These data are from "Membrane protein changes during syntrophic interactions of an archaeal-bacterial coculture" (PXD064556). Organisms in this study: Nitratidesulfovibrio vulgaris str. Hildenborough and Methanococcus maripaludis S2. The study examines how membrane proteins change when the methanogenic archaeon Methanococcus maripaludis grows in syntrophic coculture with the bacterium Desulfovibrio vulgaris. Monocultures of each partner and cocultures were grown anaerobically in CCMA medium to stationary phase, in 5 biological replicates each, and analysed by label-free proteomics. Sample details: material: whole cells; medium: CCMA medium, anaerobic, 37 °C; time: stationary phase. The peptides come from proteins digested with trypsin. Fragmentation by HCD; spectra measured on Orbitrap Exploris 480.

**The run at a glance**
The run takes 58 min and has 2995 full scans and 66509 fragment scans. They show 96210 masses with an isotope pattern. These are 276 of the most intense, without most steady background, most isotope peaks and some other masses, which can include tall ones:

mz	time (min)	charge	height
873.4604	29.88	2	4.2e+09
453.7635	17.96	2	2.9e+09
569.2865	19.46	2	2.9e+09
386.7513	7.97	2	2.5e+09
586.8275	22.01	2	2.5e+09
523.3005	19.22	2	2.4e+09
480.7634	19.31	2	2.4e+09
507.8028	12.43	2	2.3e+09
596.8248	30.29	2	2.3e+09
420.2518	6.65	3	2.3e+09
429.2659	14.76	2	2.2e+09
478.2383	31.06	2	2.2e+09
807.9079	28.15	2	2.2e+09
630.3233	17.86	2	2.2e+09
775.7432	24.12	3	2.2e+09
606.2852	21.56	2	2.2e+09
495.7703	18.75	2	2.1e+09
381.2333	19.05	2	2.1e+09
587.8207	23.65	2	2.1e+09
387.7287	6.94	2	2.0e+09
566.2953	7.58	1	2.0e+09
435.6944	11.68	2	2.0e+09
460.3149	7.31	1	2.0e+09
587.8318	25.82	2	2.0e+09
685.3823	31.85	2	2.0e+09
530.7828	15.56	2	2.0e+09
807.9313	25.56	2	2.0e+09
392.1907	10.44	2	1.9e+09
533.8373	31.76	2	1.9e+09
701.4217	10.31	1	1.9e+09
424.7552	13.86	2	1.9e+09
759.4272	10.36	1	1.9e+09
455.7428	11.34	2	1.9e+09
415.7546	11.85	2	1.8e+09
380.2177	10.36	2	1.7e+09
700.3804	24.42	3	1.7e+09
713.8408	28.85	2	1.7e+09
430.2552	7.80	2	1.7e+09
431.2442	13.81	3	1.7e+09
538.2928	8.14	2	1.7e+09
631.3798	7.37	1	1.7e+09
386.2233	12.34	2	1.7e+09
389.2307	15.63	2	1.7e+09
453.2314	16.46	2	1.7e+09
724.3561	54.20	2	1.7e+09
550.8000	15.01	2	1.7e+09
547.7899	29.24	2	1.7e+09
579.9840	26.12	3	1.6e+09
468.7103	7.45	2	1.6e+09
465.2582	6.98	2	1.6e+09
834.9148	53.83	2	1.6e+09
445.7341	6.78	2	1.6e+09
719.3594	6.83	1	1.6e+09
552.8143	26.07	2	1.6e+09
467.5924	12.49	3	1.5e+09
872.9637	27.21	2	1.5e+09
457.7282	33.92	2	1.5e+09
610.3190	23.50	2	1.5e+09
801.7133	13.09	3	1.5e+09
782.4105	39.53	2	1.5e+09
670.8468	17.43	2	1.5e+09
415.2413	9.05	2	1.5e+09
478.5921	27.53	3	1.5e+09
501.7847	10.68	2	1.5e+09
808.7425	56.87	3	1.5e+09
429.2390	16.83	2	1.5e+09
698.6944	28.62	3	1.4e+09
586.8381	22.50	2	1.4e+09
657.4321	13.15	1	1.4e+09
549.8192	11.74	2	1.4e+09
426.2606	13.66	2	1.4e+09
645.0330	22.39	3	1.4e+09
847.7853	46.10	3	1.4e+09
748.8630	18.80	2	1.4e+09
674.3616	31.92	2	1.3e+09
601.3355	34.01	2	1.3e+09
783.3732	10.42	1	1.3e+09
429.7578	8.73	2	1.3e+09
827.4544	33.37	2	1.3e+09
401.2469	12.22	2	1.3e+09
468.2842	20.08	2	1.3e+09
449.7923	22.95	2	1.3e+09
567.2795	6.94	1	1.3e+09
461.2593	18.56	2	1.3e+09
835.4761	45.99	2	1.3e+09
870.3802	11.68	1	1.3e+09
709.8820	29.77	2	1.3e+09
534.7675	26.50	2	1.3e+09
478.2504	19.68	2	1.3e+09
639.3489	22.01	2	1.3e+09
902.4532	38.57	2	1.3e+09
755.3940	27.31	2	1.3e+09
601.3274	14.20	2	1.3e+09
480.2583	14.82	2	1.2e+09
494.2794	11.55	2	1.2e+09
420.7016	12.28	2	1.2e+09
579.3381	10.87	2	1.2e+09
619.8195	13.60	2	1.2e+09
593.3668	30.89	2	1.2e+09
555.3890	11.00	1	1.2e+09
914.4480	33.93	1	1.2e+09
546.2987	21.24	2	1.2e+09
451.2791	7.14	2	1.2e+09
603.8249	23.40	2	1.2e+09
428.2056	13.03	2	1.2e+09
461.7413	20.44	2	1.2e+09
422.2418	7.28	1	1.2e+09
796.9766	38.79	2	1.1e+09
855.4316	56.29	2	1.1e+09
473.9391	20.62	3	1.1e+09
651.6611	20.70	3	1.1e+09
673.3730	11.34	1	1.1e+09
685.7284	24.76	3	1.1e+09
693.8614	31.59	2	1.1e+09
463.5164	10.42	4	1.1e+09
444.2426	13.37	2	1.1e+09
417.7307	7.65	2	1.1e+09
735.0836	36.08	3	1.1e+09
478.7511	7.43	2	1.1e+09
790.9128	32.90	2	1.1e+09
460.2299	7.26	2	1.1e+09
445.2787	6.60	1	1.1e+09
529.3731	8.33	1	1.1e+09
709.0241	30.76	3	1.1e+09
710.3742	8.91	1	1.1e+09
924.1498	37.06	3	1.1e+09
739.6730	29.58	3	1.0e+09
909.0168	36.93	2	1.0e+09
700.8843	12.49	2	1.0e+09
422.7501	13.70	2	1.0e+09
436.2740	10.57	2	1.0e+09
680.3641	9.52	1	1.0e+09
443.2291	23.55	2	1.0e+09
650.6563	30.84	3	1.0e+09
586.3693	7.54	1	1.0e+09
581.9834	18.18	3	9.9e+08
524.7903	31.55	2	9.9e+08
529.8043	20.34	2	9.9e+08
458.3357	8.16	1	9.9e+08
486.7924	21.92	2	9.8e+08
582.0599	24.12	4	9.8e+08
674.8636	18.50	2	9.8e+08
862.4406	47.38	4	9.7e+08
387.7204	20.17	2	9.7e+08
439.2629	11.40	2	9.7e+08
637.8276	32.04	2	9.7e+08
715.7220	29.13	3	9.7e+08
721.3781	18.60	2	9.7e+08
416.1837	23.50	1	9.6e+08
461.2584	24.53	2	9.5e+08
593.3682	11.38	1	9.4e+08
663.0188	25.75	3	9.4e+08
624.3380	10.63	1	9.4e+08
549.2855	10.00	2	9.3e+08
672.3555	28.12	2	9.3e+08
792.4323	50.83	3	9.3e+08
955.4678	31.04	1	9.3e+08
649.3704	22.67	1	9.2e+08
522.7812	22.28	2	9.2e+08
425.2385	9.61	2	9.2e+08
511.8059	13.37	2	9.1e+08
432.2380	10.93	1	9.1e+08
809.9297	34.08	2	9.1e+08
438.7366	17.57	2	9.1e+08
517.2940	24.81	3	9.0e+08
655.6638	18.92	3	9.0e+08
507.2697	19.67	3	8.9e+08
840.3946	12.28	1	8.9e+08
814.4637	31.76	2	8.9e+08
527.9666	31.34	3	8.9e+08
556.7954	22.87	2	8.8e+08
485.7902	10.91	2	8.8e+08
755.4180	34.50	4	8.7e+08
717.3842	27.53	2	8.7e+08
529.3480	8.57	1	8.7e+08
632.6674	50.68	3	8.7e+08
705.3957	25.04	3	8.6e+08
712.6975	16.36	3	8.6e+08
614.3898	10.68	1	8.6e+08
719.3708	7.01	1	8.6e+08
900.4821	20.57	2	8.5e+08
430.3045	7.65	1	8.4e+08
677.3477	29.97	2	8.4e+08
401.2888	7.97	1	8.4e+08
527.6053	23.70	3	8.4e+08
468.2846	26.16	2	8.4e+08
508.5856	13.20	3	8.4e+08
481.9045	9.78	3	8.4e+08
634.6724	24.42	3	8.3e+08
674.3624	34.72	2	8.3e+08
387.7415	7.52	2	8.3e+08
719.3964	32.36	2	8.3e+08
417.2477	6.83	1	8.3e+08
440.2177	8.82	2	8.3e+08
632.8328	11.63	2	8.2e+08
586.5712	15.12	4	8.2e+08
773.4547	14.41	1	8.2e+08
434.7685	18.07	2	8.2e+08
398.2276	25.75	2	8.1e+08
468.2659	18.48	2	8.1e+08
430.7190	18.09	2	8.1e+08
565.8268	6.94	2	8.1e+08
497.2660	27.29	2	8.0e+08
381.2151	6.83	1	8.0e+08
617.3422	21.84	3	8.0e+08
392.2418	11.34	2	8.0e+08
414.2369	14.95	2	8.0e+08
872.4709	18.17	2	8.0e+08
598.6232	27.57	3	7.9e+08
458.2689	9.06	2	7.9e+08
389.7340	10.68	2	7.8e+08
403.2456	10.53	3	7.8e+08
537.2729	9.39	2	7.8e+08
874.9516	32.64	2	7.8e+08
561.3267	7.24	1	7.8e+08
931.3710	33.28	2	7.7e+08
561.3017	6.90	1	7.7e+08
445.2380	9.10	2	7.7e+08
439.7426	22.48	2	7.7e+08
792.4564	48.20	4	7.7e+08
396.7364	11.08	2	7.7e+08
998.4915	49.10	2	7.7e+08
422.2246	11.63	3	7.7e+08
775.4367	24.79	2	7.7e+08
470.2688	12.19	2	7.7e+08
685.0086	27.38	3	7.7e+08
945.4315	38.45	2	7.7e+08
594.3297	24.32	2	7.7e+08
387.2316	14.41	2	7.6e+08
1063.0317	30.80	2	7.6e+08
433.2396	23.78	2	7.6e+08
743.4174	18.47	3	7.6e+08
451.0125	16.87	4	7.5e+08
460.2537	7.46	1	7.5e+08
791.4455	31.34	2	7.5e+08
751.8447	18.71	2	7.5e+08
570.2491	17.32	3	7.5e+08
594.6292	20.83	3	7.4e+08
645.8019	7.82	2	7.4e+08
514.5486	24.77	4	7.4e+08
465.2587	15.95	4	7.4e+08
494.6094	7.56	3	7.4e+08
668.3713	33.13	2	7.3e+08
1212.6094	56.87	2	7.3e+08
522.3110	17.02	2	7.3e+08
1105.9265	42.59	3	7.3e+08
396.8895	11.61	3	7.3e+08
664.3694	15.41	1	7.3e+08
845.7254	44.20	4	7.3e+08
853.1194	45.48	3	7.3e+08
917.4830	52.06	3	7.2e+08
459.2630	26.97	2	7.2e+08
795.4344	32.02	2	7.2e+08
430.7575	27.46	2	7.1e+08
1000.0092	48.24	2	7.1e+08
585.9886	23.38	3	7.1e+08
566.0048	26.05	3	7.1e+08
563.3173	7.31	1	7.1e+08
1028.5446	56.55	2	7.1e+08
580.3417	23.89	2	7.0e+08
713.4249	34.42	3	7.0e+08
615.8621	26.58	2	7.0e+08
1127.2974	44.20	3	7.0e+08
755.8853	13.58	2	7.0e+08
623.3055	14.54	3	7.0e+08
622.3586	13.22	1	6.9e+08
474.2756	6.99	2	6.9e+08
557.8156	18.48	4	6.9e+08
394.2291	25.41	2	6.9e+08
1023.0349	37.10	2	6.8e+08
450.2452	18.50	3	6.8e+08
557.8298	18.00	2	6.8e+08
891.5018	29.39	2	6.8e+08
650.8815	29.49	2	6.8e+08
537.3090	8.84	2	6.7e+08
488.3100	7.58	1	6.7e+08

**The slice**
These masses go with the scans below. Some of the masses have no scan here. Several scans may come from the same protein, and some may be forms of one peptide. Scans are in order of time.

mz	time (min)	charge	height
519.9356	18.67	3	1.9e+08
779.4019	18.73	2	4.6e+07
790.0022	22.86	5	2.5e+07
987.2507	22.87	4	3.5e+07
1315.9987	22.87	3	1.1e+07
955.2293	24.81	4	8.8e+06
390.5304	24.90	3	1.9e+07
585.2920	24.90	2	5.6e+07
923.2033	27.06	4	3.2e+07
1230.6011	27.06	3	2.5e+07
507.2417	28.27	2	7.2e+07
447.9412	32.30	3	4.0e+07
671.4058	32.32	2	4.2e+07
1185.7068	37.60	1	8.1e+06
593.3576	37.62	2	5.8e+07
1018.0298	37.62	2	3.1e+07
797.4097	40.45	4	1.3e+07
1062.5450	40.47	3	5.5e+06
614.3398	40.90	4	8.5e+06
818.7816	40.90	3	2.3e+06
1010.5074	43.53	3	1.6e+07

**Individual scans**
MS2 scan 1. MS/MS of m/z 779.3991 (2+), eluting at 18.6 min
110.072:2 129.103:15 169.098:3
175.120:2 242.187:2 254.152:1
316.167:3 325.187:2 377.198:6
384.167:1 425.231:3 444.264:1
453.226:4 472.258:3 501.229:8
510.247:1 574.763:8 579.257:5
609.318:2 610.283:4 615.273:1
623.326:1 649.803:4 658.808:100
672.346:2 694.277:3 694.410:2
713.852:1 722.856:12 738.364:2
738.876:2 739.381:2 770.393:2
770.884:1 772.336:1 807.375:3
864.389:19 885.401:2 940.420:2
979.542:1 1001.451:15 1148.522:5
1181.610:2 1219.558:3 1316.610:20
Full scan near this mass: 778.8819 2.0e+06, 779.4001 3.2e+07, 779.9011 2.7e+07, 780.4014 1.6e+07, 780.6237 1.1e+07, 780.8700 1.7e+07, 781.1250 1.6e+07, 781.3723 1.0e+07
Candidate: IKPAFHGLDSDMAR (99%)
Matched peaks:
110.072  Imm-H
169.098  internal PA
175.120  y1
242.187  b2
316.167  internal PAF
377.198  y3
444.264  internal KPAF
453.226  internal PAFH
501.229  y9(2+)
510.247  internal PAFHG
574.763  y10(2+)
579.257  y5
610.283  y11(2+)
649.803  y12-H2O(2+)
658.808  y12(2+)
694.410  b6
713.852  y13-H2O(2+)
722.856  y13(2+)
770.393  prec-H2O(2+)
770.884  prec-NH3(2+)
807.375  y7
864.389  y8
979.542  b9
1001.451  y9
1148.522  y10
1181.610  b11
1219.558  y11
1316.610  y12

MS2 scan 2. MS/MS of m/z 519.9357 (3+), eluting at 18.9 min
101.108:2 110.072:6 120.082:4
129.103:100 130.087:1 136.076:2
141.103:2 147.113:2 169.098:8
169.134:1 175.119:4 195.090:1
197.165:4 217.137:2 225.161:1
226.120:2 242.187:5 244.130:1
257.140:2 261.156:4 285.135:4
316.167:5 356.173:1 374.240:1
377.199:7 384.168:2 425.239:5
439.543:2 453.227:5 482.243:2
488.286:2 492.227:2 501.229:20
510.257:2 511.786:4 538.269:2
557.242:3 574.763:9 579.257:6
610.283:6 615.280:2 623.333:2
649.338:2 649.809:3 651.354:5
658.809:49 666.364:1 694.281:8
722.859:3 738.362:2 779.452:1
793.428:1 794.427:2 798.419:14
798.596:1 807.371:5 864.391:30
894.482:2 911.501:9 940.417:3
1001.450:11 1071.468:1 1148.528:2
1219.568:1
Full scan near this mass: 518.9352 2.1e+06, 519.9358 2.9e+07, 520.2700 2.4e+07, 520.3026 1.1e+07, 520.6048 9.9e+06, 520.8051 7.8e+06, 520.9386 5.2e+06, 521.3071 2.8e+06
The same neutral mass as scan 1, at another charge and at about the same time. Shared peaks include that scan's y9, y9(2+), y10, y10(2+), y11, y11(2+), y12(2+) and y13(2+).
Candidate: IKPAFHGLDSDMAR (99%)
Matched peaks:
101.108  Imm-K
110.072  Imm-H
120.082  Imm-F
141.103  internal PA-CO
169.098  internal PA
175.119  y1
195.090  internal HG
225.161  b2-NH3
242.187  b2
257.140  internal FH-CO
285.135  internal FH
316.167  internal PAF
356.173  internal AFH
377.199  y3
439.543  y12(3+)
453.227  internal PAFH
482.243  y13(3+)
492.227  y4
501.229  y9(2+)
574.763  y10(2+)
579.257  y5
610.283  y11(2+)
623.333  internal PAFHGL
649.809  y12-H2O(2+)
658.809  y12(2+)
694.281  y6
722.859  y13(2+)
807.371  y7
864.391  y8
1001.450  y9
1148.528  y10
1219.568  y11
Probable co-eluting peptide: KLFYNLNK (2+, m/z 520.30): y1 147.113, y2 261.156, y3 374.240, y4 488.286, y5 651.354, b5 666.364, b6 779.452, y6 798.419, y7 911.501

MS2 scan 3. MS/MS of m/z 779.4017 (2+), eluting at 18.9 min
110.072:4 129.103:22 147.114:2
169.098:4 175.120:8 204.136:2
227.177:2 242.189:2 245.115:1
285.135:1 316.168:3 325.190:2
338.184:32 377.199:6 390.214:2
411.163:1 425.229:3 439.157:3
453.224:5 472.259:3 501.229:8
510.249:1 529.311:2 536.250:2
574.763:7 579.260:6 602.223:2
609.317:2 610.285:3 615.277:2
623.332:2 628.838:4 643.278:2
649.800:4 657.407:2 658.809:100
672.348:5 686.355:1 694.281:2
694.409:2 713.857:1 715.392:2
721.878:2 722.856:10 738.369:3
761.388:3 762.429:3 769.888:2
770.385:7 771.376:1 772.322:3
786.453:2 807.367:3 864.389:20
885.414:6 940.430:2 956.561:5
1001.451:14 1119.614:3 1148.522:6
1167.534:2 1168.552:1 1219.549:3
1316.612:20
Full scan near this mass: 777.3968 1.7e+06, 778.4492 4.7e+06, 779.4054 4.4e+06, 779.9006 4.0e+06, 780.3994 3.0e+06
Same neutral mass as scan 2, in a different charge state and at about the same time. Shared peaks include scan 2's y9, y9(2+), y10, y10(2+), y11, y11(2+), y12(2+) and y13(2+).
Candidate: IKPAFHGLDSDMAR (99%)
Matched peaks:
110.072  Imm-H
169.098  internal PA
175.120  y1
242.189  b2
285.135  internal FH
316.168  internal PAF
377.199  y3
453.224  internal PAFH
501.229  y9(2+)
510.249  internal PAFHG
574.763  y10(2+)
579.260  y5
610.285  y11(2+)
623.332  internal PAFHGL
649.800  y12-H2O(2+)
658.809  y12(2+)
694.281  y6
694.409  b6
713.857  y13-H2O(2+)
722.856  y13(2+)
770.385  prec-H2O(2+)
807.367  y7
864.389  y8
1001.451  y9
1148.522  y10
1219.549  y11
1316.612  y12

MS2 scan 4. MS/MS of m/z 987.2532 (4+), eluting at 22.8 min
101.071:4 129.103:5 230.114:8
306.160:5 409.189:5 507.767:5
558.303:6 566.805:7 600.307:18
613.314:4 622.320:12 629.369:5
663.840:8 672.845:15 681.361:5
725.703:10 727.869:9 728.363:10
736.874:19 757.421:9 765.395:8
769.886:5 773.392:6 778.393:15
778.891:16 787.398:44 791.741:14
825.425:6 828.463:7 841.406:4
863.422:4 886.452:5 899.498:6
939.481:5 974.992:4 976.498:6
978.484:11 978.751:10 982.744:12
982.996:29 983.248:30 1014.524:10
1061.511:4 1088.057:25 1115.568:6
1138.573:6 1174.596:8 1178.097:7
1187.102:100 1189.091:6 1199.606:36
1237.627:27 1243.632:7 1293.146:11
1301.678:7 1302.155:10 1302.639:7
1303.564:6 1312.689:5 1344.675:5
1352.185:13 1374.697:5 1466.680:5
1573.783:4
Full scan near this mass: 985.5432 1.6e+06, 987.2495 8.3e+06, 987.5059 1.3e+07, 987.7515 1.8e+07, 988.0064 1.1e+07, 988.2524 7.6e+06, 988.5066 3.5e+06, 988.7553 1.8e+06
Candidate: KKETAAQAADTQTQTPTPEAHEWLIPEEGRDQLQK (99%)
Matched peaks:
101.071  Imm-Q
129.103  b2(2+)
230.114  internal TQ
507.767  b10(2+)
600.307  y10(2+)
613.314  b12-H2O(2+)
622.320  b12(2+)
629.369  b6
663.840  b13-H2O(2+)
672.845  b13(2+)
725.703  y18(3+)
727.869  b14-H2O(2+)
728.363  b14-NH3(2+)
736.874  b14(2+)
757.421  b7
778.393  b15-H2O(2+)
778.891  b15-NH3(2+)
787.398  b15(2+)
791.741  y20(3+)
825.425  y21(3+)
828.463  b8
886.452  b17(2+)
899.498  b9
939.481  y15(2+)
974.992  y16(2+)
982.744  prec-H2O(4+)
982.996  prec-NH3(4+)
983.248  prec-NH3(4+) M+1
1014.524  b10
1088.057  y18(2+)
1115.568  b11
1138.573  y19(2+)
1178.097  y20-H2O(2+)
1187.102  y20(2+)
1199.606  y10
1237.627  y21(2+)
1243.632  b12
1293.146  y22-NH3(2+)
1312.689  y11
1344.675  b13
1352.185  y23(2+)
1573.783  b15

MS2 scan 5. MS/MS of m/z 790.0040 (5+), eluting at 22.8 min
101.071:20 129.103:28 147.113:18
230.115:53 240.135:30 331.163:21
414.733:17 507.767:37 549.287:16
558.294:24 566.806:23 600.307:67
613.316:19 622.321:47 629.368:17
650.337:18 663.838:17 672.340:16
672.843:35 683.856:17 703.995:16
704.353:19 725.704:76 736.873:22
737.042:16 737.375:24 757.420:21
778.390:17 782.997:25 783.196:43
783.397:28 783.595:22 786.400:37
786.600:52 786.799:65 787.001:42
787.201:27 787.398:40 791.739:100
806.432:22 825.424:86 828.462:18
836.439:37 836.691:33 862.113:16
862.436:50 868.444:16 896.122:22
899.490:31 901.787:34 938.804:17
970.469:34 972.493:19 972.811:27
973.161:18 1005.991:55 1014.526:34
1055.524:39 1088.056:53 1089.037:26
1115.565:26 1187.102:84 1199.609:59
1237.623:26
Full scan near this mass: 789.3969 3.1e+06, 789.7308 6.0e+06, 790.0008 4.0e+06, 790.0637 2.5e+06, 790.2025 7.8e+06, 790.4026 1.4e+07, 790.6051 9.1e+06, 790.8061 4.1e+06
Same neutral mass as scan 4, in a different charge state and at about the same time. The peaks in common include that scan's y10, y10(2+), y18(2+), y18(3+), y20(2+), y20(3+), y21(2+) and y21(3+).
Candidate: KKETAAQAADTQTQTPTPEAHEWLIPEEGRDQLQK (90%)
Matched peaks:
101.071  Imm-Q
129.103  b2(2+)
147.113  y1
230.115  internal TQ
331.163  internal TQT
414.733  b8(2+)
507.767  b10(2+)
549.287  b11-H2O(2+)
558.294  b11(2+)
600.307  y10(2+)
613.316  b12-H2O(2+)
622.321  b12(2+)
629.368  b6
650.337  y16(3+)
663.838  b13-H2O(2+)
672.843  b13(2+)
725.704  y18(3+)
736.873  b14(2+)
737.375  b14(2+) M+1
757.420  b7
778.390  b15-H2O(2+)
786.400  prec-H2O(5+)
786.600  prec-NH3(5+)
786.799  prec-NH3(5+) M+1
787.001  prec-NH3(5+) M+2
787.201  prec-NH3(5+) M+3
787.398  b15(2+)
791.739  y20(3+)
806.432  y13(2+)
825.424  y21(3+)
828.462  b8
862.436  y14-NH3(2+)
899.490  b9
901.787  y23(3+)
1014.526  b10
1088.056  y18(2+)
1115.565  b11
1187.102  y20(2+)
1199.609  y10
1237.623  y21(2+)

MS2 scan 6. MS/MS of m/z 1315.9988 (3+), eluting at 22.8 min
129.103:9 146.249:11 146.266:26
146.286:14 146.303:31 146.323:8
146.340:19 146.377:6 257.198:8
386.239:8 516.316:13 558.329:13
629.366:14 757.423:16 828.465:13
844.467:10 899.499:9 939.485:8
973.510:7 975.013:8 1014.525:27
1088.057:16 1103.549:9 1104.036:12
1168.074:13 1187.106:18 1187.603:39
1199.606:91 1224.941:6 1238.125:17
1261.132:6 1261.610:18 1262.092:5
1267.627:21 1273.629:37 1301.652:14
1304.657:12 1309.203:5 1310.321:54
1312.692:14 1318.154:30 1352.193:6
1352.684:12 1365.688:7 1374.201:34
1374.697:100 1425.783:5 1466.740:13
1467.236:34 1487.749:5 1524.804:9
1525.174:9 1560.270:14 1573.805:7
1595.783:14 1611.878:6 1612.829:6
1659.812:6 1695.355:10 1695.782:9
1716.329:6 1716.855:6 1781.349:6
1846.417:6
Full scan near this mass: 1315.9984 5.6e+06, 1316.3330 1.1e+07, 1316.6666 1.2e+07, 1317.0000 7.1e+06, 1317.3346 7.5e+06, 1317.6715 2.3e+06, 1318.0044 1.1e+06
Same neutral mass as scan 5, at another charge and at about the same time. The peaks in common include that scan's b6, b7, b8, b9, b10, y10, y18(2+) and y20(2+).
Candidate: KKETAAQAADTQTQTPTPEAHEWLIPEEGRDQLQK (99%)
Matched peaks:
129.103  b2(2+)
257.198  b2
386.239  b3
516.316  y4
558.329  b5
629.366  b6
757.423  b7
828.465  b8
844.467  y7
899.499  b9
939.485  y15(2+)
973.510  y8
975.013  y16(2+)
1014.525  b10
1088.057  y18(2+)
1103.549  b21(2+)
1168.074  b22(2+)
1187.106  y20(2+)
1187.603  y20(2+) M+1
1199.606  y10
1261.132  b23(2+)
1301.652  y22(2+)
1310.321  prec-NH3(3+)
1312.692  y11
1352.193  y23(2+)
1352.684  y23(2+) M+1
1365.688  b25-NH3(2+)
1374.201  b25(2+)
1374.697  b25(2+) M+1
1425.783  y12
1466.740  y25(2+)
1467.236  y25(2+) M+1
1573.805  b15
1611.878  y13

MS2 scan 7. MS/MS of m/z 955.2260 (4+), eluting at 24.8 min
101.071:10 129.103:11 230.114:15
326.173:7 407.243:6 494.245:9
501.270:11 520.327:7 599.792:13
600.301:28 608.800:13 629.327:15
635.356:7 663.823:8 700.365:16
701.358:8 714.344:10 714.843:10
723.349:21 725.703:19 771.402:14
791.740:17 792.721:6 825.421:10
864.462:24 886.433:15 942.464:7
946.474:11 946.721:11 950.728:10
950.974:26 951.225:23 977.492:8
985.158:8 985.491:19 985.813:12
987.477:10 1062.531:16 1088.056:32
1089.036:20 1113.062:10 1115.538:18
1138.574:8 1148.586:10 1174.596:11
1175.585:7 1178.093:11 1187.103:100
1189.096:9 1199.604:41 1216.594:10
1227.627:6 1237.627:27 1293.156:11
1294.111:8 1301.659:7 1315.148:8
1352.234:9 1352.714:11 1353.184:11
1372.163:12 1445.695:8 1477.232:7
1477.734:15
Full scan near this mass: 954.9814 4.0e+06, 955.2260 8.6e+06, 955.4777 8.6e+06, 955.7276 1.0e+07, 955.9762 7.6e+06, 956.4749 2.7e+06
Against scan 6, this peptide measures about 128.10 Da lighter. Shared peaks include scan 6's y10, y18(2+), y20(2+) and y22(2+). Shifted by that mass: scan 6's b6 to 501.270 (b5 here), b7 to 629.327 (b6 here), b8 to 700.365 (b7 here), b9 to 771.402 (b8 here), b10 to 886.433 (b9 here).
Candidate: KETAAQAADTQTQTPTPEAHEWLIPEEGRDQLQK (90%)
Matched peaks:
101.071  Imm-Q
129.103  y1-H2O
230.114  internal TQ
494.245  b10(2+)
501.270  b5
599.792  b12-H2O(2+)
600.301  y10(2+)
608.800  b12(2+)
629.327  b6
663.823  b13-H2O(2+)
700.365  b7
714.344  b14-H2O(2+)
714.843  b14-NH3(2+)
723.349  b14(2+)
725.703  y18(3+)
771.402  b8
791.740  y20(3+)
825.421  y21(3+)
886.433  b9
950.728  prec-H2O(4+)
950.974  prec-NH3(4+)
951.225  prec-NH3(4+) M+1
987.477  b10
1088.056  y18(2+)
1115.538  b11
1138.574  y19(2+)
1178.093  y20-H2O(2+)
1187.103  y20(2+)
1199.604  y10
1216.594  b12
1237.627  y21(2+)
1293.156  y22-NH3(2+)
1301.659  y22(2+)
1445.695  b14

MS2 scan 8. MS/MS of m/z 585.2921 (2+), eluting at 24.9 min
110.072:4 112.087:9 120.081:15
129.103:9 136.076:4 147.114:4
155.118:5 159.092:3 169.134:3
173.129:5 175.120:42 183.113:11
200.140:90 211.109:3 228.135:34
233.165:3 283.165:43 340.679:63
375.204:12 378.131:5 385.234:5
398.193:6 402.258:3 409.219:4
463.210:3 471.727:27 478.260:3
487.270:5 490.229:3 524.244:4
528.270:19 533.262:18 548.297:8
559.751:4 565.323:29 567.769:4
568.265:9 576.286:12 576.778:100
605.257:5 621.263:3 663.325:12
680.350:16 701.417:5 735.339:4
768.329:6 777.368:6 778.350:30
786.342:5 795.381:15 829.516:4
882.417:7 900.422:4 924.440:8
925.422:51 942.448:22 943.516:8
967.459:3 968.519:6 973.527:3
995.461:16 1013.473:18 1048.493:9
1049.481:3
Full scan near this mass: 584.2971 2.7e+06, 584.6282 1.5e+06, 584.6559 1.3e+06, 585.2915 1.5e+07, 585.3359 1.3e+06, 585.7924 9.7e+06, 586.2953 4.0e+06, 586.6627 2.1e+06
Candidate: NLFDDYARR (99%)
Matched peaks:
112.087  Imm-R-NH3
120.081  Imm-F
136.076  Imm-Y
175.120  y1
200.140  a2
211.109  b2-NH3
228.135  b2
283.165  y4(2+)
340.679  y5(2+)
375.204  b3
378.131  internal FDD
385.234  y3-NH3
398.193  y6(2+)
402.258  y3
463.210  y7-NH3(2+)
471.727  y7(2+)
490.229  b4
528.270  y8(2+)
548.297  y4-NH3
565.323  y4
576.286  prec-H2O(2+)
576.778  prec-NH3(2+)
605.257  b5
663.325  y5-NH3
680.350  y5
768.329  b6
777.368  y6-H2O
778.350  y6-NH3
795.381  y6
924.440  y7-H2O
925.422  y7-NH3
942.448  y7
995.461  b8

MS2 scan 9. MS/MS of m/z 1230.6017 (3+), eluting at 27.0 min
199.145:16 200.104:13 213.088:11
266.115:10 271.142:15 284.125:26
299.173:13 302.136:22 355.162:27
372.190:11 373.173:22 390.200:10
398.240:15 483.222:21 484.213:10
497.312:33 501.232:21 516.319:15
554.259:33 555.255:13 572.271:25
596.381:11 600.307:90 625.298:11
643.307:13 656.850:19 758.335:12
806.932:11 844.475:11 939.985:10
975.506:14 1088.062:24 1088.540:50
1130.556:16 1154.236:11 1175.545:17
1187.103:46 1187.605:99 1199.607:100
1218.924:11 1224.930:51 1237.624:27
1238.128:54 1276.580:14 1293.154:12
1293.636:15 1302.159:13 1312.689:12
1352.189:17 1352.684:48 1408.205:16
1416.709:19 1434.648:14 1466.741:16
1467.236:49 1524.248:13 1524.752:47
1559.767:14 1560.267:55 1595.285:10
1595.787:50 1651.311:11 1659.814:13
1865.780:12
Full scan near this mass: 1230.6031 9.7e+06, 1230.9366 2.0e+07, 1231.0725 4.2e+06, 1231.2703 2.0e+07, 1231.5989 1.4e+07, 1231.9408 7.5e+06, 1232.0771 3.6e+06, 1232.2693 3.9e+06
Relative to scan 7, the neutral mass is about 128.09 Da lighter. Shared peaks include scan 7's y10, y10(2+), y18(2+), y20(2+) and y21(2+). Shifted by that mass: scan 7's b5 to 373.173 (b4 here), b6 to 501.232 (b5 here), b7 to 572.271 (b6 here), b8 to 643.307 (b7 here), b9 to 758.335 (b8 here).
Candidate: ETAAQAADTQTQTPTPEAHEWLIPEEGRDQLQK (90%)
Matched peaks:
200.104  internal AQ
213.088  b2-H2O
271.142  internal AAQ
284.125  b3-H2O
302.136  b3
355.162  b4-H2O
372.190  internal TAAQ
373.173  b4
483.222  b5-H2O
501.232  b5
516.319  y4
554.259  b6-H2O
572.271  b6
600.307  y10(2+)
625.298  b7-H2O
643.307  b7
656.850  y11(2+)
758.335  b8
844.475  y7
1088.062  y18(2+)
1187.103  y20(2+)
1187.605  y20(2+) M+1
1199.607  y10
1224.930  prec-NH3(3+)
1237.624  y21(2+)
1238.128  y21(2+) M+1
1293.154  y22-NH3(2+)
1312.689  y11
1352.189  y23(2+)
1352.684  y23(2+) M+1
1466.741  y25(2+)
1467.236  y25(2+) M+1
1524.248  y26(2+)
1559.767  y27(2+)
1595.285  y28(2+)

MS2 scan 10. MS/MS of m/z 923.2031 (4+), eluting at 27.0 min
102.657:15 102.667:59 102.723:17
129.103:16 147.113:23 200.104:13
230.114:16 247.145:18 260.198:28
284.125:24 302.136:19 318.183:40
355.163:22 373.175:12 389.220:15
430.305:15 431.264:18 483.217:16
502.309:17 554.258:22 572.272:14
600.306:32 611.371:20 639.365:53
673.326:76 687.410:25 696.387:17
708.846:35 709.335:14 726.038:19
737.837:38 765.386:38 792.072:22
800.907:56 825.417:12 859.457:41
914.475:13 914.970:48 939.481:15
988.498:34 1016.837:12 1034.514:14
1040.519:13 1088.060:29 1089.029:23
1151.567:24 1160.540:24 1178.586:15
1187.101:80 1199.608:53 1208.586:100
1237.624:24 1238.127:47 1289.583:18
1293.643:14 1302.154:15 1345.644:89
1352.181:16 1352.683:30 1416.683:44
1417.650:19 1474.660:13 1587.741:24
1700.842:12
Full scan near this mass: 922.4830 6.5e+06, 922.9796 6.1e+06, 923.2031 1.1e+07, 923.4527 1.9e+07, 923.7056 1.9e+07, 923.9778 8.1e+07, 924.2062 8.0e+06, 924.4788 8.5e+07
Same neutral mass as scan 9, at another charge and at about the same time. Shared peaks include that scan's b4, b6, y10, y10(2+), y18(2+), y20(2+), y21(2+) and y23(2+).
Candidate: ETAAQAADTQTQTPTPEAHEWLIPEEGRDQLQK (90%)
Matched peaks:
129.103  y1-H2O
147.113  y1
284.125  b3-H2O
302.136  b3
355.163  b4-H2O
373.175  b4
483.217  b5-H2O
554.258  b6-H2O
572.272  b6
600.306  y10(2+)
825.417  y21(3+)
939.481  y15(2+)
1088.060  y18(2+)
1178.586  y20-NH3(2+)
1187.101  y20(2+)
1199.608  y10
1237.624  y21(2+)
1238.127  y21(2+) M+1
1352.181  y23(2+)
1352.683  y23(2+) M+1
1587.741  b29(2+)
Probable co-eluting peptide: FVALAHGYEGDEQGLLK (2+, m/z 923.98): b2 247.145, y2 260.198, b3 318.183, y4 430.305, b4 431.264, b6 639.365, y6 687.410, b7 696.387, y8 859.457, b9 988.498, y10 1151.567, b11 1160.540, y11 1208.586, b12 1289.583, y12 1345.644, y13 1416.683, b13 1417.650, b14 1474.660, b16 1700.842

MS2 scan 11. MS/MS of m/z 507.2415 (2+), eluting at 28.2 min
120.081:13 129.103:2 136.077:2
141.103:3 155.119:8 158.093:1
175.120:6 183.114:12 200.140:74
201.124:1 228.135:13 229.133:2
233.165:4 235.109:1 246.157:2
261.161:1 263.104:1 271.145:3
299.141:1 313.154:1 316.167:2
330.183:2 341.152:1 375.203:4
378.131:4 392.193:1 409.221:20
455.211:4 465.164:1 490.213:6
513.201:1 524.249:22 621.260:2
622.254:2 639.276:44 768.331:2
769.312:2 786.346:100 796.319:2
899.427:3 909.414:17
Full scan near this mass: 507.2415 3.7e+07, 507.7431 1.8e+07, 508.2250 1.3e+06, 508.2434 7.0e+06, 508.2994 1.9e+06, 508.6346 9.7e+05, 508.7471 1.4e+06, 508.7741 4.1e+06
Compared with scan 8, this peptide measures about 156.10 Da lighter. Recurring here: that scan's b2, b3, b6 and y1. Moved by the same mass: scan 8's y3 to 246.157 (y2 here), y4 to 409.221 (y3 here), y5 to 524.249 (y4 here), y6 to 639.276 (y5 here), y7 to 786.346 (y6 here).
Candidate: NLFDDYAR (99%)
Matched peaks:
120.081  Imm-F
136.077  Imm-Y
158.093  y1-NH3
175.120  y1
200.140  a2
228.135  b2
229.133  y2-NH3
233.165  internal LF-CO
235.109  internal YA
246.157  y2
261.161  internal LF
263.104  internal FD
375.203  b3
378.131  internal FDD
392.193  y3-NH3
409.221  y3
465.164  internal DDYA
524.249  y4
621.260  y5-H2O
622.254  y5-NH3
639.276  y5
768.331  b6
769.312  y6-NH3
786.346  y6
899.427  y7

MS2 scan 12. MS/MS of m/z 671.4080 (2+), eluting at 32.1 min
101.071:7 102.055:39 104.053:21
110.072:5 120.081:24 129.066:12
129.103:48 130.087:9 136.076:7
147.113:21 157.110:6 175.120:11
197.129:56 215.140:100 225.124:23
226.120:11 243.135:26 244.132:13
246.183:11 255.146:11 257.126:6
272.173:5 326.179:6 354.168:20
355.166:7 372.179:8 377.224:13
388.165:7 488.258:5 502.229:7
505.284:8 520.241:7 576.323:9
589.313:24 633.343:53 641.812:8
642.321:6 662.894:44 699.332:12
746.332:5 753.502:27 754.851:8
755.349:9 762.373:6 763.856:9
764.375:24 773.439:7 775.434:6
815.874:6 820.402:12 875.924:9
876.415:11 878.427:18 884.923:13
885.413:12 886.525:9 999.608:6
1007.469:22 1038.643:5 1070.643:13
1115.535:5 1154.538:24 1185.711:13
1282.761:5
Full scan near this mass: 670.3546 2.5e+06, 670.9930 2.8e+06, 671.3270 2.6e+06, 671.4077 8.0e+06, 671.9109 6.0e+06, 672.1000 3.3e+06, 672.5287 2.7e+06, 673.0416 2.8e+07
Candidate: RFVADLALLAPR (99%)
Matched peaks:
120.081  Imm-F
157.110  y1-H2O
175.120  y1
255.146  y2-NH3
272.173  y2
326.179  y3-NH3
589.313  b5
662.894  prec-NH3(2+)
753.502  y7
773.439  b7
886.525  b8
999.608  b9
1038.643  y10
1070.643  b10
1185.711  y11
Probable co-eluting peptide: EIELEDKFENMGAQMVK (3+, m/z 670.99): y1 147.113, b2 243.135, y2 246.183, b3 372.179, y3 377.224, y4 505.284, y5 576.323, y6 633.343, y8 878.427, y9 1007.469, y10 1154.538

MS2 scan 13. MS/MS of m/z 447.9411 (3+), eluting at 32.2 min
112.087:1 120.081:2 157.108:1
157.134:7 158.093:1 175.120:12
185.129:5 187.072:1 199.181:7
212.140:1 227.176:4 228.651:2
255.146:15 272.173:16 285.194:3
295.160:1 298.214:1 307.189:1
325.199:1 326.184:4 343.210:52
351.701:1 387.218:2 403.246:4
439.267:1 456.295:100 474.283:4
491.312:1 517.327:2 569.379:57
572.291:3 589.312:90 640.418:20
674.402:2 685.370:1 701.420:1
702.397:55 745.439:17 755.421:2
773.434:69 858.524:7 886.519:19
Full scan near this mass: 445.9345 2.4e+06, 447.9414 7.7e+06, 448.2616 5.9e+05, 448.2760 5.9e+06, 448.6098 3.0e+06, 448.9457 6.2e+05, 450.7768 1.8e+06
The same neutral mass as scan 12, in a different charge state and at about the same time. Shared peaks include that scan's b5, b7, b8, y1 and y2.
Candidate: RFVADLALLAPR (99%)
Matched peaks:
112.087  Imm-R-NH3
120.081  Imm-F
157.108  y1-H2O
157.134  internal LA-CO
158.093  y1-NH3
175.120  y1
185.129  internal LA
187.072  internal AD
199.181  internal LL-CO
227.176  internal LL
228.651  y4(2+)
255.146  y2-NH3
272.173  y2
285.194  y5(2+)
295.160  b5(2+)
298.214  internal LAL
325.199  y3-H2O
326.184  y3-NH3
343.210  y3
351.701  b6(2+)
387.218  b7(2+)
403.246  b3
439.267  y4-NH3
456.295  y4
474.283  b4
569.379  y5
572.291  b5-NH3
589.312  b5
640.418  y6
674.402  a6
685.370  b6-NH3
702.397  b6
745.439  a7
755.421  b7-H2O
773.434  b7
858.524  a8
886.519  b8

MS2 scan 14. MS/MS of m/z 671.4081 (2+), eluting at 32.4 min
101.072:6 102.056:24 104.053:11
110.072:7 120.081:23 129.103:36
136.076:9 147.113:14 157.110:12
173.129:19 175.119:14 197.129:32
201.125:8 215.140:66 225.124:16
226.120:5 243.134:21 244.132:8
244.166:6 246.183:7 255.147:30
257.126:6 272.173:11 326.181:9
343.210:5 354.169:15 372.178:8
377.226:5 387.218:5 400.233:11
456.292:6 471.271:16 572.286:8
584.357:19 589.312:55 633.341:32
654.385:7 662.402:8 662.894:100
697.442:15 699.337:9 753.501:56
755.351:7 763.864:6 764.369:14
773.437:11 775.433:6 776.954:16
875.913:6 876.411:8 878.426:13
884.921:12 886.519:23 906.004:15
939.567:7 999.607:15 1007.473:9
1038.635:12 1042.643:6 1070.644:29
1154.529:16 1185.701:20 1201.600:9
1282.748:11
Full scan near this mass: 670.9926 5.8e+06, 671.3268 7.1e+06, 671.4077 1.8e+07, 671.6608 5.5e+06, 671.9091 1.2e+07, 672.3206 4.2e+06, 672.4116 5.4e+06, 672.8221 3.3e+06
The same neutral mass as scan 13, at another charge and at about the same time. Shared peaks include that scan's b5, b7, b7(2+), b8, y1, y2, y3 and y4.
Candidate: RFVADLALLAPR (99%)
Matched peaks:
120.081  Imm-F
157.110  y1-H2O
175.119  y1
255.147  y2-NH3
272.173  y2
326.181  y3-NH3
343.210  y3
387.218  b7(2+)
456.292  y4
572.286  b5-NH3
584.357  b11(2+)
589.312  b5
662.402  prec-H2O(2+)
662.894  prec-NH3(2+)
753.501  y7
773.437  b7
886.519  b8
939.567  y9
999.607  b9
1038.635  y10
1042.643  a10
1070.644  b10
1185.701  y11
Probable co-eluting peptide: EIELEDKFENMGAQMVK (3+, m/z 670.99): y1 147.113, b2 243.134, y2 246.183, b3 372.178, y3 377.226, y6 633.341, y8 878.426, y9 1007.473

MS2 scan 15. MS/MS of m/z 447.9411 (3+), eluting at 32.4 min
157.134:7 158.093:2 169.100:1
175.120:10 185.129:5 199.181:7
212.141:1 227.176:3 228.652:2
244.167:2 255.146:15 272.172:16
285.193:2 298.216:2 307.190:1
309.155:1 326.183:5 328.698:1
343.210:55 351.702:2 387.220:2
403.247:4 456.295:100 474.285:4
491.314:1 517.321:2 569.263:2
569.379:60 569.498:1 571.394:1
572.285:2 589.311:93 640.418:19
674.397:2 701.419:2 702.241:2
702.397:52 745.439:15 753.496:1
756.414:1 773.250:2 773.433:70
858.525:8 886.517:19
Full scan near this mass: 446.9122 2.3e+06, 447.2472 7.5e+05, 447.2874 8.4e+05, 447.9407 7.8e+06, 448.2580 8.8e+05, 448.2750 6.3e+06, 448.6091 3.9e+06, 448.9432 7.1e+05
Same precursor as scan 13 and at about the same time. Shared peaks include that scan's y1, y2, y3, y4, y4(2+), y5, y5(2+) and y6.
Candidate: RFVADLALLAPR (99%)
Matched peaks:
157.134  internal LA-CO
158.093  y1-NH3
175.120  y1
185.129  internal LA
199.181  internal LL-CO
227.176  internal LL
228.652  y4(2+)
255.146  y2-NH3
272.172  y2
285.193  y5(2+)
298.216  internal LAL
326.183  y3-NH3
343.210  y3
351.702  b6(2+)
387.220  b7(2+)
403.247  b3
456.295  y4
474.285  b4
569.379  y5
572.285  b5-NH3
589.311  b5
640.418  y6
674.397  a6
702.397  b6
745.439  a7
753.496  y7
756.414  b7-NH3
773.433  b7
858.525  a8
886.517  b8

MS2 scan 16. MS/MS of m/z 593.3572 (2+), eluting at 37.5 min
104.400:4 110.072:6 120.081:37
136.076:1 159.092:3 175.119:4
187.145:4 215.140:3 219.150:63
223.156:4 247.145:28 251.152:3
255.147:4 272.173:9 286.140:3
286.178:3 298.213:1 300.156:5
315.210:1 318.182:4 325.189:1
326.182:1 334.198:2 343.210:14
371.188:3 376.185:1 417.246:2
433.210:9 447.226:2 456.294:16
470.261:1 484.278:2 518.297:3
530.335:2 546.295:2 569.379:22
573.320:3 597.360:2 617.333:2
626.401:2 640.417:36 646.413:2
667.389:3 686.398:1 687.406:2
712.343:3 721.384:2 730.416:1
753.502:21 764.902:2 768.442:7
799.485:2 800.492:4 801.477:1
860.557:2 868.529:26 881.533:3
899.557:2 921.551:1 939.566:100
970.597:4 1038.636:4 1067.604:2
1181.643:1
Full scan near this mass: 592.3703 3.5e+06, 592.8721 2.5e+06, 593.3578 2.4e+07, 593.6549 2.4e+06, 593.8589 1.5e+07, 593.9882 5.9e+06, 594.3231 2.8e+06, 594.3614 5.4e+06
Compared with scan 12, the neutral mass is about 156.10 Da lighter. Shared peaks include scan 12's y1, y2, y7 and y10. Moved by the same mass: that scan's b5 to 433.210 (b4 here), b7 to 617.333 (b6 here), b8 to 730.416 (b7 here).
Candidate: FVADLALLAPR (99%)
Matched peaks:
120.081  Imm-F
175.119  y1
219.150  a2
247.145  b2
255.147  y2-NH3
272.173  y2
286.140  internal VAD
298.213  internal LAL
300.156  internal ADL
318.182  b3
326.182  y3-NH3
343.210  y3
433.210  b4
456.294  y4
518.297  a5
546.295  b5
569.379  y5
617.333  b6
640.417  y6
730.416  b7
753.502  y7
868.529  y8
921.551  y9-H2O
939.566  y9
1038.636  y10
Probable co-eluting peptide: HLSPYNWLTHIIER (3+, m/z 593.65): b2 251.152, y3 417.246, y4 530.335, y5 667.389, b6 712.343, y6 768.442, y8 1067.604, y9 1181.643

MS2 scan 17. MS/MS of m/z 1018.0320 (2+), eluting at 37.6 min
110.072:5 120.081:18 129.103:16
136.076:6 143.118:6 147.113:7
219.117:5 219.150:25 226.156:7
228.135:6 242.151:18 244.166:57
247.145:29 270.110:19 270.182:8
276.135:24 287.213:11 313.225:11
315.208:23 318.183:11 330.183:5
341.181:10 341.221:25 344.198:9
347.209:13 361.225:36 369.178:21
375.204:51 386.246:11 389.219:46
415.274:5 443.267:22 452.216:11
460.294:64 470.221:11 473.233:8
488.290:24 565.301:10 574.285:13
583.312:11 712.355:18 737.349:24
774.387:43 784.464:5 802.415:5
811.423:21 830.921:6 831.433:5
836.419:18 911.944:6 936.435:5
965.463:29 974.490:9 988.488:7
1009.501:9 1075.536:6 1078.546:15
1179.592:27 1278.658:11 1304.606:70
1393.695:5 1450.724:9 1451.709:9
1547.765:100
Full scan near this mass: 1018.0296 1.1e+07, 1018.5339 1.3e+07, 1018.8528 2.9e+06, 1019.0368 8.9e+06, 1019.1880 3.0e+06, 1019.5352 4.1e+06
Candidate: VFAGLPGDVTIEVYTGGDPK (99%)
Matched peaks:
120.081  Imm-F
129.103  y1-H2O
136.076  Imm-Y
147.113  y1
219.150  a2
226.156  y2-H2O
242.151  internal AGL
244.166  y2
247.145  b2
270.110  internal PGD
276.135  internal FAG
318.183  b3
341.181  y3-H2O
347.209  a4
369.178  internal PGDV
375.204  b4
389.219  internal FAGL
460.294  a5
473.233  y5
488.290  b5
574.285  y6
583.312  internal PGDVTI
737.349  y7
774.387  y15(2+)
830.921  y16(2+)
836.419  y8
965.463  y9
1078.546  y10
1179.592  y11
1278.658  y12
1393.695  y13
1450.724  y14
1547.765  y15

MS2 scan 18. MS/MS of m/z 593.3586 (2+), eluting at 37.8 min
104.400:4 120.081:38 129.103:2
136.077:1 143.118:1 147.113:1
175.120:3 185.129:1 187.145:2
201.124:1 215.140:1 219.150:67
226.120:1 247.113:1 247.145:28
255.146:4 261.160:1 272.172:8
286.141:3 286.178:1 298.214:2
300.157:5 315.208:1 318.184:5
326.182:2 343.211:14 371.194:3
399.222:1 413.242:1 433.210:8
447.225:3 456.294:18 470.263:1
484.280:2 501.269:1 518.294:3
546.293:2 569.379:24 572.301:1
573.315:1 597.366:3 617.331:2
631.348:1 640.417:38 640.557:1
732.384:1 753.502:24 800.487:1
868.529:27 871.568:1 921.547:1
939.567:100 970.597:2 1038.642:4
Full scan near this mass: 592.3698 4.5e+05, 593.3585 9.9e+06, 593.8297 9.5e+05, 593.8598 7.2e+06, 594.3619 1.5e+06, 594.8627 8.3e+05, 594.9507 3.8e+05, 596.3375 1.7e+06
Same precursor as scan 16 and at about the same time. Shared peaks include scan 16's y3, y4, y5, y6, y7, y8, y9 and y10.
Candidate: FVADLALLAPR (99%)
Matched peaks:
120.081  Imm-F
175.120  y1
185.129  internal LA
219.150  a2
247.145  b2
255.146  y2-NH3
272.172  y2
286.141  internal VAD
298.214  internal LAL
300.157  internal ADL
318.184  b3
326.182  y3-NH3
343.211  y3
371.194  internal ADLA
413.242  internal DLAL
433.210  b4
456.294  y4
546.293  b5
569.379  y5
617.331  b6
640.417  y6
753.502  y7
868.529  y8
939.567  y9
1038.642  y10

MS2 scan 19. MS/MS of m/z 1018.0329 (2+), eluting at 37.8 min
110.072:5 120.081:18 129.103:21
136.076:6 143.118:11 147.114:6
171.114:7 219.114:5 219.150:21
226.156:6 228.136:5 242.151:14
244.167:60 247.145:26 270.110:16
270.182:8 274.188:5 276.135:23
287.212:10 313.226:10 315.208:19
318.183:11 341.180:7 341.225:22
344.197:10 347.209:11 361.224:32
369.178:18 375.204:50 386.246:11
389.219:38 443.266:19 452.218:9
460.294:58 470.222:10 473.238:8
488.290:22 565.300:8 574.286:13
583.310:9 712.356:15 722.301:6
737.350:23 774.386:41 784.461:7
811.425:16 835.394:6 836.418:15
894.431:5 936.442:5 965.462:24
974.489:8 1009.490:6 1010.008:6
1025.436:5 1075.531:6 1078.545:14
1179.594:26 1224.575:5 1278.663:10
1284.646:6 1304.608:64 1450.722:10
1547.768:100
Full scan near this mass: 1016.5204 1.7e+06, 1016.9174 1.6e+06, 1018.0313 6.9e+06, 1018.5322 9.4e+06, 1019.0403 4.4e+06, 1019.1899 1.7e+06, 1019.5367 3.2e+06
The same precursor as scan 17 and at about the same time. Recurring here: scan 17's y8, y9, y10, y11, y12, y14, y15 and y15(2+).
Candidate: VFAGLPGDVTIEVYTGGDPK (99%)
Matched peaks:
120.081  Imm-F
129.103  y1-H2O
136.076  Imm-Y
143.118  internal GL-CO
147.114  y1
171.114  internal GL
219.114  internal FA
219.150  a2
226.156  y2-H2O
242.151  internal AGL
244.167  y2
247.145  b2
270.110  internal PGD
276.135  internal FAG
318.183  b3
341.180  y3-H2O
347.209  a4
369.178  internal PGDV
375.204  b4
389.219  internal FAGL
460.294  a5
473.238  y5
488.290  b5
574.286  y6
583.310  internal PGDVTI
737.350  y7
774.386  y15(2+)
836.418  y8
965.462  y9
1078.545  y10
1179.594  y11
1278.663  y12
1450.722  y14
1547.768  y15

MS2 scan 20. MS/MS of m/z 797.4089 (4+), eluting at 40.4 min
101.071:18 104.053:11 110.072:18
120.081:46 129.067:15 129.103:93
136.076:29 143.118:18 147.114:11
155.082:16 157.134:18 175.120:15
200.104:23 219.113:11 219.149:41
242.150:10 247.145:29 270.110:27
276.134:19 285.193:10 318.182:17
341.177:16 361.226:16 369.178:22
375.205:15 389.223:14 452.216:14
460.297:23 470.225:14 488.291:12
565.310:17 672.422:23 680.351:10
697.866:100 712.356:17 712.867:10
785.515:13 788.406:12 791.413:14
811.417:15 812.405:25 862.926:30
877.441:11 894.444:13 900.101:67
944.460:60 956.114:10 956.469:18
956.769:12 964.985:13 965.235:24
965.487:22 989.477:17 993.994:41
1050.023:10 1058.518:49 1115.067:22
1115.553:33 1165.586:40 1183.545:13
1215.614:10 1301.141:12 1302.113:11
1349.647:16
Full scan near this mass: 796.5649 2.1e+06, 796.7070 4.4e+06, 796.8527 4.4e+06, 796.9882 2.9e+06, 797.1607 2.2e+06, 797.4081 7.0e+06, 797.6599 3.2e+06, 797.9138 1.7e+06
Candidate: VFAGLPGDVTIEVYTGGDPKNLFDDYARR as its M+1 isotope (99%)
Matched peaks:
101.071  internal AG-CO
120.081  Imm-F
129.067  internal AG
136.076  Imm-Y
155.082  internal PG
175.120  y1
219.113  internal FA
219.149  a2
242.150  internal AGL
247.145  b2
270.110  internal PGD
276.134  internal FAG
318.182  b3
369.178  internal PGDV
375.205  b4
389.223  internal FAGL
460.297  a5
470.225  internal PGDVT
488.291  b5
680.351  y5
697.866  y11(2+)
812.405  y14(2+)
862.926  y15(2+)
900.101  y24(3+)
944.460  y16(2+)
993.994  y17(2+)
1058.518  y18(2+)
1115.067  y19(2+)
1165.586  y20(2+)
1301.141  y23(2+)
1349.647  y24(2+)

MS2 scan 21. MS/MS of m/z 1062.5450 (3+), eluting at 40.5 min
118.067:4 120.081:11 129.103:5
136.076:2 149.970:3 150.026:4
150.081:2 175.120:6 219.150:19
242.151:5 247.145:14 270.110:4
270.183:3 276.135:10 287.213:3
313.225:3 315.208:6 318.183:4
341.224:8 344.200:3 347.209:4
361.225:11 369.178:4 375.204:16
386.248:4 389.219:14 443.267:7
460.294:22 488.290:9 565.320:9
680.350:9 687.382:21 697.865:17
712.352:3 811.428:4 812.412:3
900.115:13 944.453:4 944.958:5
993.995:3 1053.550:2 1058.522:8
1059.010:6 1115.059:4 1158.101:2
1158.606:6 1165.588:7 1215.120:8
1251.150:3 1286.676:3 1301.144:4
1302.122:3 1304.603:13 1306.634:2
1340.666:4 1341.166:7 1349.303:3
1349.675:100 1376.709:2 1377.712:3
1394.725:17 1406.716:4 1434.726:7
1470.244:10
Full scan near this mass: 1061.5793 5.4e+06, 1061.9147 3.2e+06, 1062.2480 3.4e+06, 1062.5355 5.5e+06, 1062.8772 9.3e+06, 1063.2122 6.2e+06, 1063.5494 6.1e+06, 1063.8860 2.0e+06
Compared with scan 19, this peptide measures about 1150.56 Da heavier. Recurring here: scan 19's b2, b3, b4 and b5. Shifted by that mass, divided by the ion's charge: scan 19's y2 to 1394.725 (y11 here), y15(2+) to 1349.675 (y24(2+) here).
Candidate: VFAGLPGDVTIEVYTGGDPKNLFDDYARR (99%)
Matched peaks:
120.081  Imm-F
136.076  Imm-Y
175.120  y1
219.150  a2
242.151  internal AGL
247.145  b2
270.110  internal PGD
276.135  internal FAG
318.183  b3
347.209  a4
369.178  internal PGDV
375.204  b4
389.219  internal FAGL
460.294  a5
488.290  b5
565.320  y4
680.350  y5
697.865  y11(2+)
812.412  y14(2+)
944.453  y16(2+)
944.958  y16(2+) M+1
993.995  y17(2+)
1058.522  y18(2+)
1115.059  y19(2+)
1165.588  y20(2+)
1215.120  y21(2+)
1301.144  y23(2+)
1302.122  b25-H2O(2+)
1340.666  y24-H2O(2+)
1341.166  y24-NH3(2+)
1349.675  y24(2+)
1376.709  y11-H2O
1377.712  y11-NH3
1394.725  y11
1434.726  y26(2+)
1470.244  y27(2+)

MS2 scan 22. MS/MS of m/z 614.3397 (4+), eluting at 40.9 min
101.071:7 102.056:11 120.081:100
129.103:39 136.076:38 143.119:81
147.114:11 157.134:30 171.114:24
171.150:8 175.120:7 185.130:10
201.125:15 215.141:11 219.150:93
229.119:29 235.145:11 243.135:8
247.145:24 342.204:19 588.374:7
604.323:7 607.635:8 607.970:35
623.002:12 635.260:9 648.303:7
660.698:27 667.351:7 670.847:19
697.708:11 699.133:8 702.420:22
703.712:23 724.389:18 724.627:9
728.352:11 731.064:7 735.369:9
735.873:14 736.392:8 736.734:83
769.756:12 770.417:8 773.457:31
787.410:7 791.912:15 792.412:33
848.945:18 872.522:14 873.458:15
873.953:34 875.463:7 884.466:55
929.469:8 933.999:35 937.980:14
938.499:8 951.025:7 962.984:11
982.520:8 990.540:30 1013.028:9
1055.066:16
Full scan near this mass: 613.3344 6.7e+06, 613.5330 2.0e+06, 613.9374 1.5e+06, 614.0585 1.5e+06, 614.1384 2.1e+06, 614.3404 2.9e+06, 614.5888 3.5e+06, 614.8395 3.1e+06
Candidate: FVVELVALKDAERWLNEHASK (99%)
Matched peaks:
102.056  Imm-E
120.081  Imm-F
129.103  y1-H2O
143.119  internal VA-CO
147.114  y1
157.134  internal AL-CO
171.114  internal VA
185.130  internal AL
201.125  internal VE-CO
215.141  internal EL-CO
219.150  a2
229.119  internal VE
243.135  internal EL
247.145  b2
342.204  internal VEL
623.002  y16(3+)
660.698  y17(3+)
670.847  y11(2+)
703.712  y18(3+)
728.352  y12(2+)
736.734  y19(3+)
769.756  y20(3+)
792.412  y13(2+)
848.945  y14(2+)
875.463  y15-H2O(2+)
884.466  y15(2+)
933.999  y16(2+)
990.540  y17(2+)
1055.066  y18(2+)

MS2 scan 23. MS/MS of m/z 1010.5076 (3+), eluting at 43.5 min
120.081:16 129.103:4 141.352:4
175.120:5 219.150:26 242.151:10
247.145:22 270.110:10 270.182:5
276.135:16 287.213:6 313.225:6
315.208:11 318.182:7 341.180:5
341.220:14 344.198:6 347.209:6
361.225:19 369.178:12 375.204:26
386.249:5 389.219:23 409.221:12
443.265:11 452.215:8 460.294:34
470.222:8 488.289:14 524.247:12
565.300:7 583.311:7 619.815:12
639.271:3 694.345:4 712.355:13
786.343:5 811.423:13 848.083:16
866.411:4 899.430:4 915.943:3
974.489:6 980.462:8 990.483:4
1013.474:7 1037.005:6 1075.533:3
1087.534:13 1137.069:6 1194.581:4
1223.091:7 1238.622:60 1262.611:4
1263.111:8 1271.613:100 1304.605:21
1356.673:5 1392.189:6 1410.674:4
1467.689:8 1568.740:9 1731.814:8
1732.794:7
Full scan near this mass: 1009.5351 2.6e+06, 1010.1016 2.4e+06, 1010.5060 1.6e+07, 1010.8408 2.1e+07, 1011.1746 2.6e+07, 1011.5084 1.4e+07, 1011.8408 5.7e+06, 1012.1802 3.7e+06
Against scan 21, this peptide measures about 156.11 Da lighter. The peaks in common include scan 21's b2, b3, b4, b5 and y1. Moved by the same mass, divided by the ion's charge: that scan's y5 to 524.247 (y4 here), y11 to 1238.622 (y10 here), y11(2+) to 619.815 (y10(2+) here), y16(2+) to 866.411 (y15(2+) here), y17(2+) to 915.943 (y16(2+) here).
Candidate: VFAGLPGDVTIEVYTGGDPKNLFDDYAR (99%)
Matched peaks:
120.081  Imm-F
175.120  y1
219.150  a2
242.151  internal AGL
247.145  b2
270.110  internal PGD
276.135  internal FAG
318.182  b3
347.209  a4
369.178  internal PGDV
375.204  b4
389.219  internal FAGL
409.221  y3
460.294  a5
488.289  b5
524.247  y4
583.311  internal PGDVTI
619.815  y10(2+)
639.271  y5
786.343  y6
866.411  y15(2+)
899.430  y7
915.943  y16(2+)
980.462  y17(2+)
1013.474  y8
1037.005  y18(2+)
1087.534  y19(2+)
1137.069  y20(2+)
1194.581  y21(2+)
1223.091  y22(2+)
1238.622  y10
1262.611  y23-H2O(2+)
1263.111  y23-NH3(2+)
1271.613  y23(2+)
1356.673  y25(2+)
1392.189  y26(2+)
1410.674  y12
1467.689  y13
1568.740  y14
1731.814  y15

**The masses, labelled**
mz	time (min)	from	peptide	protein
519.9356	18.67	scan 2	IKPAFHGLDSDMAR	AhpF family protein/thioredoxin reductase (Q72FD1)
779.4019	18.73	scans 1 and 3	IKPAFHGLDSDMAR	AhpF family protein/thioredoxin reductase (Q72FD1)
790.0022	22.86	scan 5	KKETAAQAADTQTQTPTPEAHEWLIPEEGRDQLQK	AhpF family protein/thioredoxin reductase (Q72FD1)
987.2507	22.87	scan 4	KKETAAQAADTQTQTPTPEAHEWLIPEEGRDQLQK	AhpF family protein/thioredoxin reductase (Q72FD1)
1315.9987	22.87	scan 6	KKETAAQAADTQTQTPTPEAHEWLIPEEGRDQLQK	AhpF family protein/thioredoxin reductase (Q72FD1)
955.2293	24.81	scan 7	KETAAQAADTQTQTPTPEAHEWLIPEEGRDQLQK	AhpF family protein/thioredoxin reductase (Q72FD1)
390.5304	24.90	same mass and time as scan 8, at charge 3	NLFDDYARR	AhpF family protein/thioredoxin reductase (Q72FD1)
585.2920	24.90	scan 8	NLFDDYARR	AhpF family protein/thioredoxin reductase (Q72FD1)
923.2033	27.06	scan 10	ETAAQAADTQTQTPTPEAHEWLIPEEGRDQLQK	AhpF family protein/thioredoxin reductase (Q72FD1)
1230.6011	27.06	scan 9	ETAAQAADTQTQTPTPEAHEWLIPEEGRDQLQK	AhpF family protein/thioredoxin reductase (Q72FD1)
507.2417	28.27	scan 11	NLFDDYAR	AhpF family protein/thioredoxin reductase (Q72FD1)
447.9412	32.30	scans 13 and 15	RFVADLALLAPR	AhpF family protein/thioredoxin reductase (Q72FD1)
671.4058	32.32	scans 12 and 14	RFVADLALLAPR	AhpF family protein/thioredoxin reductase (Q72FD1)
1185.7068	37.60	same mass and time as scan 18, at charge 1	FVADLALLAPR	AhpF family protein/thioredoxin reductase (Q72FD1)
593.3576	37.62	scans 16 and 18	FVADLALLAPR	AhpF family protein/thioredoxin reductase (Q72FD1)
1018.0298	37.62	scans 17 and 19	VFAGLPGDVTIEVYTGGDPK	AhpF family protein/thioredoxin reductase (Q72FD1)
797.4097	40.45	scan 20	VFAGLPGDVTIEVYTGGDPKNLFDDYARR as its M+1 isotope	AhpF family protein/thioredoxin reductase (Q72FD1)
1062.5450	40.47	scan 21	VFAGLPGDVTIEVYTGGDPKNLFDDYARR	AhpF family protein/thioredoxin reductase (Q72FD1)
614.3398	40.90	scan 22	FVVELVALKDAERWLNEHASK	a variant or close relative of AhpF family protein/thioredoxin reductase (Q72FD1)
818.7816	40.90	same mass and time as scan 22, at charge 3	FVVELVALKDAERWLNEHASK	a variant or close relative of AhpF family protein/thioredoxin reductase (Q72FD1)
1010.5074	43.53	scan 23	VFAGLPGDVTIEVYTGGDPKNLFDDYAR	AhpF family protein/thioredoxin reductase (Q72FD1)

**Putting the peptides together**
- Scans 1, 2, 3, 4, 5, 6, 7, 8, 9, 10, 11, 12, 13, 14, 15, 16, 17, 18, 19, 20, 21, 22 and 23: 12 peptides of AhpF family protein/thioredoxin reductase (DVU_0283, Q72FD1, Nitratidesulfovibrio vulgaris) or of its close relatives.